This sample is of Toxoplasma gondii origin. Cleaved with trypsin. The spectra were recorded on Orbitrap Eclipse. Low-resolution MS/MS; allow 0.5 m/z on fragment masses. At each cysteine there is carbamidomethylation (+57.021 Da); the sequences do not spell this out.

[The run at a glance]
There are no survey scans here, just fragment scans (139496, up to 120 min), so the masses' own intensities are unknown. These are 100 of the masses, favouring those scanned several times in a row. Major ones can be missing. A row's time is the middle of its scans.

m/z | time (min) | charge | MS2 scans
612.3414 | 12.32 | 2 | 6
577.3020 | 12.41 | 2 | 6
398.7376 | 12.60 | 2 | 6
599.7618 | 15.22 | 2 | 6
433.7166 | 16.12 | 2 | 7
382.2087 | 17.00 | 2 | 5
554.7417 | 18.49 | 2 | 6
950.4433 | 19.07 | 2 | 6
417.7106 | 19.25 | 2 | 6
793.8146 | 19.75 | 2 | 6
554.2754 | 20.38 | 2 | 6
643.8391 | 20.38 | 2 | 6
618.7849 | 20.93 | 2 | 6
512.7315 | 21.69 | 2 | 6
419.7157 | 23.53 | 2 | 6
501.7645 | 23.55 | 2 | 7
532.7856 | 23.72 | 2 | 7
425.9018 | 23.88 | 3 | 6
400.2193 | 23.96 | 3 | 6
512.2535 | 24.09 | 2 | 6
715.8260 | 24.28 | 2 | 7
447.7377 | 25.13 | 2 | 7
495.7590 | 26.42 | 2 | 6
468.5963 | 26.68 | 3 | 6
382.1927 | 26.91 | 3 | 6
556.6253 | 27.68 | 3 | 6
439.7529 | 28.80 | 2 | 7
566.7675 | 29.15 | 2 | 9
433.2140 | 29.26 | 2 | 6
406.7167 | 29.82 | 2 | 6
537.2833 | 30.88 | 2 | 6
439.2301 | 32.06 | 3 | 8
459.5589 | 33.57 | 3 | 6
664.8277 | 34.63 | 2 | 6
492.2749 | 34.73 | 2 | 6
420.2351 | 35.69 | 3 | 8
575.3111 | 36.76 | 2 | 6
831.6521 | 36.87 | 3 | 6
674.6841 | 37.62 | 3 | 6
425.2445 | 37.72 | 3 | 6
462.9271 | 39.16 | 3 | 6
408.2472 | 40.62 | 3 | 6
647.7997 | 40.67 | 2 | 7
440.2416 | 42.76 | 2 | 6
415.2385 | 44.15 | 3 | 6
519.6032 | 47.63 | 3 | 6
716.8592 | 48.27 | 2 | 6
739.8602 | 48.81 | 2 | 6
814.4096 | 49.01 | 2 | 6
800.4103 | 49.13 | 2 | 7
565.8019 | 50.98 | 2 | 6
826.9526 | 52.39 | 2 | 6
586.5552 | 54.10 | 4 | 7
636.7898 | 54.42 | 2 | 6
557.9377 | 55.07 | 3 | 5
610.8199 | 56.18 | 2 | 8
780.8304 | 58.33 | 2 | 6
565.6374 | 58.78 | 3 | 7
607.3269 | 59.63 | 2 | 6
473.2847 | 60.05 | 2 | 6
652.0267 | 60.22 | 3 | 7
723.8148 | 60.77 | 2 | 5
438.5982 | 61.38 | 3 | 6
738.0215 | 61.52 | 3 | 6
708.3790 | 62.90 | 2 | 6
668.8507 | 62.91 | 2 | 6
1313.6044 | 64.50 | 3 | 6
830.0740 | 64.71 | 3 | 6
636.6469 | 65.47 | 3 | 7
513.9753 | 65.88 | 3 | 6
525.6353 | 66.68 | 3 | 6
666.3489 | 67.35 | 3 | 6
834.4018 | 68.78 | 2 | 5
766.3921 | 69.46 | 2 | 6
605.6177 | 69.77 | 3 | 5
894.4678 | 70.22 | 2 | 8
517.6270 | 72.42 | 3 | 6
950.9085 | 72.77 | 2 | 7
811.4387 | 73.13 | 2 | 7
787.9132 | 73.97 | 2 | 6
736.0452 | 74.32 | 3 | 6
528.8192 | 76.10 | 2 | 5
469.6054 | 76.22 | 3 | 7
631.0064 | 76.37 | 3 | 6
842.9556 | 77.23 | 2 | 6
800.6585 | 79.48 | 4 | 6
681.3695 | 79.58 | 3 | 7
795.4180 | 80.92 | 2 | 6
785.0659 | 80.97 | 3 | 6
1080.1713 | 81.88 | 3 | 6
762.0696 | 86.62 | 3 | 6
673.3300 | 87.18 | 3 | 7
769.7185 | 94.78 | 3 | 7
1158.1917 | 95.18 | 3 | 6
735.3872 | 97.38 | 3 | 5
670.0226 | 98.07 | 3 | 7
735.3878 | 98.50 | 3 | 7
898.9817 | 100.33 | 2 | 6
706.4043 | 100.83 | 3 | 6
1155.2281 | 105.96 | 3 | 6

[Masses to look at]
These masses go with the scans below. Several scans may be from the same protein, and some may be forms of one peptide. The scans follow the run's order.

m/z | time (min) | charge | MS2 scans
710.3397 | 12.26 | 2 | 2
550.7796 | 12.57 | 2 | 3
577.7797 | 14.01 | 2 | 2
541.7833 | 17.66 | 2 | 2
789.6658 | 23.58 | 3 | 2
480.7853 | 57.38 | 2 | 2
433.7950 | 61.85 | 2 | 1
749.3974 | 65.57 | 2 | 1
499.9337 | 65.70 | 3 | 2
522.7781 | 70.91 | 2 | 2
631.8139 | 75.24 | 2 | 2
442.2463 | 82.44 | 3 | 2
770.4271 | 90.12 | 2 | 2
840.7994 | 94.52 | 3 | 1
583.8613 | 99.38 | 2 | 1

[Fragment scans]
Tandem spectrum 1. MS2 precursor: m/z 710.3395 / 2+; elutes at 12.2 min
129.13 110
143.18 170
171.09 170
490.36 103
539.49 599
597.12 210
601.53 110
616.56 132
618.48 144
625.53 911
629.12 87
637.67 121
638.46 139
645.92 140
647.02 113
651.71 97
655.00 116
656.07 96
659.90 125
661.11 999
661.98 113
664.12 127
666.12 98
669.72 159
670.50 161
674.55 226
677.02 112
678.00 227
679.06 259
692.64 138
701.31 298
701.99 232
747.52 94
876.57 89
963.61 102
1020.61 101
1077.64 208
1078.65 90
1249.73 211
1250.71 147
Candidate sequences: {"VAGDGGSEEKEVSR": "99%"}
Protein: Uncharacterized protein (TGME49_235730, A0A125YQF4)
Peak labels: y4 at 490.36; y5 at 618.48; y6 at 747.52; y7 at 876.57; y8 at 963.61; y9 at 1020.61; y10 at 1077.64; y10++ at 539.49; y11++ at 597.12; y12 at 1249.73; y12++ at 625.53; y13++ at 661.11; b2 at 171.09; y12-H2O++ at 616.56; a2 at 143.18; parent-H2O++ at 701.31; y10 isotope at 1078.65; y12 isotope at 1250.71

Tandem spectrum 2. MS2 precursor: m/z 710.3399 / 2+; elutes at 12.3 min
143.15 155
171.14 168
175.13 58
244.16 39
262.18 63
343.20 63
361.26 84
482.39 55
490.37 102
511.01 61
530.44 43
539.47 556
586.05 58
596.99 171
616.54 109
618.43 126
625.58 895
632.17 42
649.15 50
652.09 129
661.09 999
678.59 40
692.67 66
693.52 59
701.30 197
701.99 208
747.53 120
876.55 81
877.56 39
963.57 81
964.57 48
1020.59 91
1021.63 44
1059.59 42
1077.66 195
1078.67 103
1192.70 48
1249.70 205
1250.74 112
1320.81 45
The same precursor as scan 1 and at about the same time. Shared peaks include that scan's y8, y9, y10, y10++, y11++, y12, y12++ and y13++.
Candidate sequences: {"VAGDGGSEEKEVSR": "99%"}
Protein: Uncharacterized protein (TGME49_235730, A0A125YQF4)
Peak labels: y1 at 175.13; y2 at 262.18; y3 at 361.26; y4 at 490.37; y5 at 618.43; y6 at 747.53; y7 at 876.55; y8 at 963.57; y8++ at 482.39; y9 at 1020.59; y9++ at 511.01; y10 at 1077.66; y10++ at 539.47; y11 at 1192.70; y11++ at 596.99; y12 at 1249.70; y12++ at 625.58; y13 at 1320.81; y13++ at 661.09; b2 at 171.14; b4 at 343.20; y2-H2O at 244.16; y12-H2O++ at 616.54; y13-H2O++ at 652.09; a2 at 143.15; parent-H2O++ at 701.30; y7 isotope at 877.56; y8 isotope at 964.57; y9 isotope at 1021.63; y10 isotope at 1078.67; y12 isotope at 1250.74

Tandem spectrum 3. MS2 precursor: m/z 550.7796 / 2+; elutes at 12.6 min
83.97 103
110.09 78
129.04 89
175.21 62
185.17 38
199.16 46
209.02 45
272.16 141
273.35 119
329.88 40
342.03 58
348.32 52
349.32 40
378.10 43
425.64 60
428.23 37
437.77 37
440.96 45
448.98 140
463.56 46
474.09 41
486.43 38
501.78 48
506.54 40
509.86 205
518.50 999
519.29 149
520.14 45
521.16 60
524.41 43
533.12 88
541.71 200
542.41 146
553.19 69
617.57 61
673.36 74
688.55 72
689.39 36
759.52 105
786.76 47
Candidate sequences: {"M(+15.99)GHAGAIVSGGK": "60%"}
Protein: Succinate--CoA ligase [ADP-forming] subunit alpha, mitochondrial (SCSA, A0A125YS60), if the peptide is right
Peak labels: y4 at 348.32; y8 at 688.55; y9 at 759.52; y10++ at 448.98; parent-H2O++ at 541.71; imm H at 110.09; y8 isotope at 689.39

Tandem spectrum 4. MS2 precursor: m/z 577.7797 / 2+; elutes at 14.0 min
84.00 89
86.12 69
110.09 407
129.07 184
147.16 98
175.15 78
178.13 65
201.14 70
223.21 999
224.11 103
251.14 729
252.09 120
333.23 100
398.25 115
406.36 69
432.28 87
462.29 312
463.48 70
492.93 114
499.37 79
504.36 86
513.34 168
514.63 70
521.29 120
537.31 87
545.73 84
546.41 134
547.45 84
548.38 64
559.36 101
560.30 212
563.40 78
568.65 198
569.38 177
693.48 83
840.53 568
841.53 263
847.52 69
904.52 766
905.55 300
Candidate sequences: {"HIPDETPAM(+15.99)K": "99%"}
Protein: Uncharacterized protein (TGME49_235730, A0A125YQF4)
Peak labels: y1 at 147.16; y4 at 462.29; y5 at 563.40; y8 at 904.52; b2 at 251.14; b6 at 693.48; y1-H2O at 129.07; a2 at 223.21; parent-H2O++ at 568.65; imm L/I at 86.12; y4 isotope at 463.48; y8 isotope at 905.55

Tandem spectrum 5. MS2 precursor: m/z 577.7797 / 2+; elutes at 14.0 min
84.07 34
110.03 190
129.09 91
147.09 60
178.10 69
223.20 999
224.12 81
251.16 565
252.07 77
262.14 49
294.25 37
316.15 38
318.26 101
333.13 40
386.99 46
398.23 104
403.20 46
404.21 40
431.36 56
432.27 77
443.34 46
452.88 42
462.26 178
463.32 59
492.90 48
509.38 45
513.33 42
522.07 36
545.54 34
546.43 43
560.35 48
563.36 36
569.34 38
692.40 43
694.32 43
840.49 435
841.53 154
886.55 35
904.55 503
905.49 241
The same precursor as scan 4 and at about the same time. The peaks in common include that scan's b2, y1, y4, y5 and y8.
Candidate sequences: {"HIPDETPAM(+15.99)K": "99%"}
Protein: Uncharacterized protein (TGME49_235730, A0A125YQF4)
Peak labels: y1 at 147.09; y2 at 294.25; y4 at 462.26; y5 at 563.36; y6 at 692.40; y8 at 904.55; y8++ at 452.88; y9++ at 509.38; b2 at 251.16; y1-H2O at 129.09; y8-H2O at 886.55; a2 at 223.20; y8 isotope at 905.49

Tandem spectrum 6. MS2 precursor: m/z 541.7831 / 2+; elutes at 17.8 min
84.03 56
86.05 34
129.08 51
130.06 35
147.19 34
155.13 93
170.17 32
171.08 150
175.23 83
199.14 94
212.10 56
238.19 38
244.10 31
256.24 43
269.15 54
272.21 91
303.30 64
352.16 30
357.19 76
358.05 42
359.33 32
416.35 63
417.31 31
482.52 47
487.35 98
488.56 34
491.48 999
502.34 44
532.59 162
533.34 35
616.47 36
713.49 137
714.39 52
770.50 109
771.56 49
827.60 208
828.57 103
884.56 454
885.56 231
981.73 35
Candidate sequences: {"TPGGGPEALQR": "99%"}
Protein: Uncharacterized protein (TGME49_235730, A0A125YQF4)
Peak labels: y1 at 175.23; y2 at 303.30; y3 at 416.35; y4 at 487.35; y5 at 616.47; y6 at 713.49; y7 at 770.50; y8 at 827.60; y9 at 884.56; y10 at 981.73; y10++ at 491.48; b2 at 199.14; b3 at 256.24; b3-H2O at 238.19; b5-H2O at 352.16; a2 at 171.08; parent-H2O++ at 532.59; imm L/I at 86.05; y6 isotope at 714.39; y7 isotope at 771.56; y8 isotope at 828.57; y9 isotope at 885.56

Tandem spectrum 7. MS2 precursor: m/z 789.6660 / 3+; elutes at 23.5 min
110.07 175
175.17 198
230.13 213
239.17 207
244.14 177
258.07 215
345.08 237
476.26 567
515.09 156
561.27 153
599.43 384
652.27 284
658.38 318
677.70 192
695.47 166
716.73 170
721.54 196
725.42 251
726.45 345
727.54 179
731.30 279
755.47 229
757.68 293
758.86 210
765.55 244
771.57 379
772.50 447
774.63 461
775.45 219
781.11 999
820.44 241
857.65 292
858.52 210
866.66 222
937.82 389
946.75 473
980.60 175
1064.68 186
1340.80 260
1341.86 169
Candidate sequences: {"NREEEKADSQSDASPSCPCSL": "90%"}
Protein: Uncharacterized protein (TGME49_235730, A0A125YQF4)
Peak labels: y4 at 476.26; y7 at 820.44; b5 at 658.38; b12++ at 695.47; b13++ at 731.30; b14++ at 774.63; b16++ at 866.66; b17++ at 946.75; b14-H2O++ at 765.55; b7 or b16-H2O++ at 857.65; b17-H2O++ or b17-NH3++ at 937.82

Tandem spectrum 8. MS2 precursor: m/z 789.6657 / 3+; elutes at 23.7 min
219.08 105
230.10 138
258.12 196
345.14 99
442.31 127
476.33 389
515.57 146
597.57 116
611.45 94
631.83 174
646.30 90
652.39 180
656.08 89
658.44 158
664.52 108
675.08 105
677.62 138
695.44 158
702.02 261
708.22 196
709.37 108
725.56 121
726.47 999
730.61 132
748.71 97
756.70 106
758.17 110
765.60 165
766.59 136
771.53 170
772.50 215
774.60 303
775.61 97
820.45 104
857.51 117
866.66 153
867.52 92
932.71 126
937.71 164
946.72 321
Same precursor as scan 7 and at about the same time. Recurring here: scan 7's b5, b12++, b14++, b16++, b17++, y4 and y7.
Candidate sequences: {"NREEEKADSQSDASPSCPCSL": "90%"}
Protein: Uncharacterized protein (TGME49_235730, A0A125YQF4)
Peak labels: y2 at 219.08; y4 at 476.33; y7 at 820.45; b5 at 658.44; b7 at 857.51; b12++ at 695.44; b14++ at 774.60; b16++ at 866.66; b17++ at 946.72; b14-H2O++ at 765.60; b17-H2O++ at 937.71

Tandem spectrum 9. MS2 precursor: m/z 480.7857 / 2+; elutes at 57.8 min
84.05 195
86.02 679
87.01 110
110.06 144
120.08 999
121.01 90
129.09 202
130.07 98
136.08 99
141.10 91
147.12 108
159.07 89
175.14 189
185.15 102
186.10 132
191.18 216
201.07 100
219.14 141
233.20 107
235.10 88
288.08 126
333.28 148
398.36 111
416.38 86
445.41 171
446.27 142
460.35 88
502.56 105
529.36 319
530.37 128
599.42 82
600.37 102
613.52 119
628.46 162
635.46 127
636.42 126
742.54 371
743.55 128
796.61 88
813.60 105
Candidate sequences: {"FANVLQLR": "99%"}
Protein: RNA-editing substrate-binding complex 6 protein domain-containing protein (TGME49_278250, S8GAK2)
Peak labels: y1 at 175.14; y2 at 288.08; y3 at 416.38; y4 at 529.36; y5 at 628.46; y6 at 742.54; y7 at 813.60; b2 at 219.14; b3 at 333.28; b2-H2O at 201.07; a2 at 191.18; imm L/I at 86.02; y4 isotope at 530.37; y6 isotope at 743.55

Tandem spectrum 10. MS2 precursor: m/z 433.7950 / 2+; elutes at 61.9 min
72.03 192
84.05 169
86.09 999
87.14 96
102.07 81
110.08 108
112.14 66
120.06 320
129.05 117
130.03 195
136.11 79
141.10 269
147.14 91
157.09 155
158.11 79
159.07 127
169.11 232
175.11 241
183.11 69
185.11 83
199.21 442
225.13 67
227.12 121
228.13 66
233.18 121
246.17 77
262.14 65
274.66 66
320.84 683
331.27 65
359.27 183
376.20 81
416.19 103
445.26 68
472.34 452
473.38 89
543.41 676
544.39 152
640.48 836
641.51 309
Candidate sequences: {"LLPALLAR": "98%"}
Protein: RNA-editing substrate-binding complex 6 protein domain-containing protein (TGME49_278250, S8GAK2)
Peak labels: y1 at 175.11; y2 at 246.17; y3 at 359.27; y4 at 472.34; y5 at 543.41; y6 at 640.48; y6++ at 320.84; b2 at 227.12; y1-H2O at 157.09; a2 at 199.21; y4 isotope at 473.38; y5 isotope at 544.39; y6 isotope at 641.51

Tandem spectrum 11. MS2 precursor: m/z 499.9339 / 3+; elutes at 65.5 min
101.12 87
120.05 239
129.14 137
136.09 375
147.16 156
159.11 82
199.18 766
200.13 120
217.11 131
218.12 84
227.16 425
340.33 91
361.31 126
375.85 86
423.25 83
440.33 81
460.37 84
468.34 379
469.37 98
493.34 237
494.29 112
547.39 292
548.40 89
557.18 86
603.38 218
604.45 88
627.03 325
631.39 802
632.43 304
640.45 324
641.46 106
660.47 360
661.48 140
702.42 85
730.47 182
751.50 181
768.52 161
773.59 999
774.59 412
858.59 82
Candidate sequences: {"DRPVYVQFFQAK": "99%"}
Protein: Uncharacterized protein (TGME49_235730, A0A125YQF4)
Peak labels: y1 at 147.16; y4 at 493.34; y5 at 640.45; y6 at 768.52; b4 at 468.34; b5 at 631.39; b6 at 730.47; b7 at 858.59; y1-H2O at 129.14; a4 at 440.33; a5 at 603.38; imm F at 120.05; imm Y at 136.09; b4 isotope at 469.37; b5 isotope at 632.43; y5 isotope at 641.46

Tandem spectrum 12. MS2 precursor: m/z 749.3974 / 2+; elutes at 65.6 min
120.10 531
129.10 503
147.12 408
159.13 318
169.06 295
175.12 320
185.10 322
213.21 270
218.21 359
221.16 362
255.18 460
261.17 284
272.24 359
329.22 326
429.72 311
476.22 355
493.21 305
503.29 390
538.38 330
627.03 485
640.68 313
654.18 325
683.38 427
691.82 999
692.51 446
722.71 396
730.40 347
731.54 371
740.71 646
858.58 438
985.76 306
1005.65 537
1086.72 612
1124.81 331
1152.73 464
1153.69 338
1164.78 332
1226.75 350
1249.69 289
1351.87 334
Same neutral mass as scan 11, at another charge and at about the same time. The peaks in common include that scan's b6, b7 and y1.
Candidate sequences: {"DRPVYVQFFQAK": "99%"}
Protein: Uncharacterized protein (TGME49_235730, A0A125YQF4)
Peak labels: y1 at 147.12; y2 at 218.21; y10 at 1226.75; b2 at 272.24; b6 at 730.40; b7 at 858.58; b8 at 1005.65; b9 at 1152.73; b11 at 1351.87; y1-H2O at 129.10; b2-NH3 at 255.18; parent-H2O++ at 740.71; imm F at 120.10; b9 isotope at 1153.69

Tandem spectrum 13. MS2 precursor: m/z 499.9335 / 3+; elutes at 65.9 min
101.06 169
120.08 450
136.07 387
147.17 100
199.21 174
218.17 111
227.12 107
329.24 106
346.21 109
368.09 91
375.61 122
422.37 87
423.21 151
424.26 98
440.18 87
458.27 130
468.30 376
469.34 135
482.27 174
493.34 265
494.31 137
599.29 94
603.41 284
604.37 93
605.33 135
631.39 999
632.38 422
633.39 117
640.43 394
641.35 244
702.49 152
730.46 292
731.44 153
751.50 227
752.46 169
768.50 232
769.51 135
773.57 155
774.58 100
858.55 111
Same precursor as scan 11 and at about the same time. Shared peaks include that scan's b4, b5, b6, b7, y1, y4, y5 and y6.
Candidate sequences: {"DRPVYVQFFQAK": "99%"}
Protein: Uncharacterized protein (TGME49_235730, A0A125YQF4)
Peak labels: y1 at 147.17; y2 at 218.17; y3 at 346.21; y4 at 493.34; y5 at 640.43; y6 at 768.50; b4 at 468.30; b5 at 631.39; b6 at 730.46; b7 at 858.55; y3-NH3 at 329.24; a5 at 603.41; imm F at 120.08; imm Y at 136.07; b4 isotope at 469.34; b5 isotope at 632.38; b6 isotope at 731.44; y6 isotope at 769.51

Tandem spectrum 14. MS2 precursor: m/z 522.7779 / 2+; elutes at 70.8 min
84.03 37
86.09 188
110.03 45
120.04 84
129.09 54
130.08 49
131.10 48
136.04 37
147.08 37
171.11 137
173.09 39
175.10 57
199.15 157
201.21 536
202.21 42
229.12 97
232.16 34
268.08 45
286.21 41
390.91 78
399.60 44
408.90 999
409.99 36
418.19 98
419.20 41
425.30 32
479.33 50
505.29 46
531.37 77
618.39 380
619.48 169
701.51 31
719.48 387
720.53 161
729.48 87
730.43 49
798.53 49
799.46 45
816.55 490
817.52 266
Candidate sequences: {"DLPTSLWGR": "99%"}
Protein: Uncharacterized protein (TGME49_235730, A0A125YQF4)
Peak labels: y1 at 175.10; y2 at 232.16; y3 at 418.19; y4 at 531.37; y5 at 618.39; y6 at 719.48; y7 at 816.55; y7++ at 408.90; b2 at 229.12; y6-H2O at 701.51; y7-H2O at 798.53; a2 at 201.21; imm L/I at 86.09; y5 isotope at 619.48; y6 isotope at 720.53; y7 isotope at 817.52

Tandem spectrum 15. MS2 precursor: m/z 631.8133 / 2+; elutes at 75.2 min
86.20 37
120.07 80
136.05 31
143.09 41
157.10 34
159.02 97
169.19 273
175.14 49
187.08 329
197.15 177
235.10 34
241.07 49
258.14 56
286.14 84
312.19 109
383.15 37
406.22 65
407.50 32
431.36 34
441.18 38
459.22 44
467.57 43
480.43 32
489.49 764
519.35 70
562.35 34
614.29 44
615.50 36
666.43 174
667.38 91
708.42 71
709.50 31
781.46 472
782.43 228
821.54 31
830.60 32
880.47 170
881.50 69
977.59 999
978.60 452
Candidate sequences: {"DAVPVDFLCAR": "99%"}
Protein: Uncharacterized protein (TGME49_235730, A0A125YQF4)
Peak labels: y1 at 175.14; y3 at 406.22; y4 at 519.35; y5 at 666.43; y6 at 781.46; y7 at 880.47; y8 at 977.59; y8++ at 489.49; b2 at 187.08; b3 at 286.14; b4 at 383.15; y1-H2O at 157.10; b2-H2O at 169.19; a2 at 159.02; a3 at 258.14; imm L/I at 86.20; imm F at 120.07; y5 isotope at 667.38; y6 isotope at 782.43; y7 isotope at 881.50; y8 isotope at 978.60

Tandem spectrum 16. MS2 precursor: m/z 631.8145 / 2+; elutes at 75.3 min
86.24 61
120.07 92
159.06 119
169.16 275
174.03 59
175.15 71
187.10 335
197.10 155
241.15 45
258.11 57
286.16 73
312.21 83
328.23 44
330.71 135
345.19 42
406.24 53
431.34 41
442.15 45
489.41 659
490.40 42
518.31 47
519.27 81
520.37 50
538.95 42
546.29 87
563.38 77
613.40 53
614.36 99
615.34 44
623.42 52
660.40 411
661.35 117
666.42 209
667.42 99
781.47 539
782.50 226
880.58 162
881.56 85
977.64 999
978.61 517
Same precursor as scan 15 and at about the same time. Recurring here: that scan's y1, y3, y4, y5, y6, y7, y8 and y8++.
Candidate sequences: {"DAVPVDFLCAR": "99%"}
Protein: Uncharacterized protein (TGME49_235730, A0A125YQF4)
Peak labels: y1 at 175.15; y3 at 406.24; y4 at 519.27; y5 at 666.42; y6 at 781.47; y7 at 880.58; y8 at 977.64; y8++ at 489.41; y9++ at 538.95; b2 at 187.10; b3 at 286.16; b2-H2O at 169.16; a2 at 159.06; a3 at 258.11; imm L/I at 86.24; imm F at 120.07; y5 isotope at 667.42; y6 isotope at 782.50; y7 isotope at 881.56; y8 isotope at 978.61

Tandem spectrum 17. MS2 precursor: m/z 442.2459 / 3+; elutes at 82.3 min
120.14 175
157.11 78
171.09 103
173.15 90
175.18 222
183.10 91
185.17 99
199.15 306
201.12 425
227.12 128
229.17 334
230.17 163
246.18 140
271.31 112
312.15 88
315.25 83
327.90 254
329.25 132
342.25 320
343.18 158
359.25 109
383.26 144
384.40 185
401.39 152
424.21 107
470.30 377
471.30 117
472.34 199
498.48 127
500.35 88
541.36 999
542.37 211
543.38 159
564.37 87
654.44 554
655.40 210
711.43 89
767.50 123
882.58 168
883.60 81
Candidate sequences: {"ESLLDLLASHAR": "99%"}
Protein: t-SNARE coiled-coil homology domain-containing protein (TGRH88_023510, A0A7J6K925)
Peak labels: y1 at 175.18; y2 at 246.18; y3 at 383.26; y4 at 470.30; y5 at 541.36; y5++ at 271.31; y6 at 654.44; y6++ at 327.90; y7 at 767.50; y7++ at 384.40; y8 at 882.58; y9++ at 498.48; y1-H2O at 157.11; y2-NH3 at 229.17; b2-H2O at 199.15; b3-H2O at 312.15; y4 isotope at 471.30; y5 isotope at 542.37; y6 isotope at 655.40; y8 isotope at 883.60

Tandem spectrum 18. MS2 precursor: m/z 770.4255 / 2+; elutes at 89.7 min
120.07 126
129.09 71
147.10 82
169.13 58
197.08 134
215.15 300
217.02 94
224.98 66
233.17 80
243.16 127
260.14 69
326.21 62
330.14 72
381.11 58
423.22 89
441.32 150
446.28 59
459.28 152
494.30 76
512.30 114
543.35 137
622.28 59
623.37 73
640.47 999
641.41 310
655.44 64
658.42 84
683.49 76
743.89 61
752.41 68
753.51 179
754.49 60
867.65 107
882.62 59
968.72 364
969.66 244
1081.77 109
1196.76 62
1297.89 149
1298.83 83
Candidate sequences: {"EITDITNLPPWLK": "99%"}
Protein: Uncharacterized protein (TGME49_235730, A0A125YQF4)
Peak labels: y1 at 147.10; y2 at 260.14; y3 at 446.28; y4 at 543.35; y5 at 640.47; y6 at 753.51; y7 at 867.65; y8 at 968.72; y9 at 1081.77; y10 at 1196.76; y11 at 1297.89; b2 at 243.16; b4 at 459.28; y1-H2O at 129.09; y5-NH3 at 623.37; b3-H2O at 326.21; b4-H2O at 441.32; b6-H2O at 655.44; b8-H2O at 882.62; a2 at 215.15; y5 isotope at 641.41; y6 isotope at 754.49; y8 isotope at 969.66; y11 isotope at 1298.83

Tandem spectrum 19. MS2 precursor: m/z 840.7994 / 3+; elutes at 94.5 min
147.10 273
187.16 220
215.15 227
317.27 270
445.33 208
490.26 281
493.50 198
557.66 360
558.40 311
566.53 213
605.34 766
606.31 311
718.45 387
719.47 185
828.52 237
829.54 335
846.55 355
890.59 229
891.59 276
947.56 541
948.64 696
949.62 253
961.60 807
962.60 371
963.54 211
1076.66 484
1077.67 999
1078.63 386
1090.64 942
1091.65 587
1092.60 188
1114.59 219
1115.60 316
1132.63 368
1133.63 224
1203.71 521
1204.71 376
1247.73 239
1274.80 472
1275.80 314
Candidate sequences: no confident match

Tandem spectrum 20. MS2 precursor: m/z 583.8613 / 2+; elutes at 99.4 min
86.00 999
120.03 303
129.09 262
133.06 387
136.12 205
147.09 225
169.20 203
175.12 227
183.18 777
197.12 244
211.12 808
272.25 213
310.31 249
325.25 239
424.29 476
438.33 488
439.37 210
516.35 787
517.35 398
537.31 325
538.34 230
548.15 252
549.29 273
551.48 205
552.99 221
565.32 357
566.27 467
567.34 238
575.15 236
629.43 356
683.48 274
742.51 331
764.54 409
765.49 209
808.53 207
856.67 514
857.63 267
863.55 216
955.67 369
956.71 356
Candidate sequences: none found

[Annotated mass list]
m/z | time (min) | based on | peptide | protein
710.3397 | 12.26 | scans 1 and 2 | VAGDGGSEEKEVSR | Uncharacterized protein (A0A125YQF4)
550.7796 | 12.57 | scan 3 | M(+15.99)GHAGAIVSGGK (uncertain) | SCSA, if the peptide is right
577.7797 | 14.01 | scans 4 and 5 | HIPDETPAM(+15.99)K | Uncharacterized protein (A0A125YQF4)
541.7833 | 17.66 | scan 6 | TPGGGPEALQR | Uncharacterized protein (A0A125YQF4)
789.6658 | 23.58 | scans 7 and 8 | NREEEKADSQSDASPSCPCSL | Uncharacterized protein (A0A125YQF4)
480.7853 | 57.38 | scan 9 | FANVLQLR | RNA-editing substrate-binding complex 6 protein domain-containing protein (S8GAK2)
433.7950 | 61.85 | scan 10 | LLPALLAR | RNA-editing substrate-binding complex 6 protein domain-containing protein (S8GAK2)
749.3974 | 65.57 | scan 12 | DRPVYVQFFQAK | Uncharacterized protein (A0A125YQF4)
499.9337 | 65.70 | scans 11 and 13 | DRPVYVQFFQAK | Uncharacterized protein (A0A125YQF4)
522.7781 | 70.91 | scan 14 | DLPTSLWGR | Uncharacterized protein (A0A125YQF4)
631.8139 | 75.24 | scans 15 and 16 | DAVPVDFLCAR | Uncharacterized protein (A0A125YQF4)
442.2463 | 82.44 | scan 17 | ESLLDLLASHAR | t-SNARE coiled-coil homology domain-containing protein (A0A7J6K925)
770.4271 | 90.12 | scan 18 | EITDITNLPPWLK | Uncharacterized protein (A0A125YQF4)
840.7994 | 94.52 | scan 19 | unassigned | -
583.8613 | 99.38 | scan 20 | unassigned | -

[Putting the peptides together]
- Scans 1, 2, 4, 5, 6, 7, 8, 11, 12, 13, 14, 15, 16 and 18: 8 peptides of Uncharacterized protein (TGME49_235730, A0A125YQF4). These scans cover residues 220-228, 233-268, 283-317 and 323-343 of its 343 residues.
- Scans 9 and 10: 2 peptides of RNA-editing substrate-binding complex 6 protein domain-containing protein (TGME49_278250, S8GAK2). These scans cover residues 631-638 and 748-755 of its 963 residues.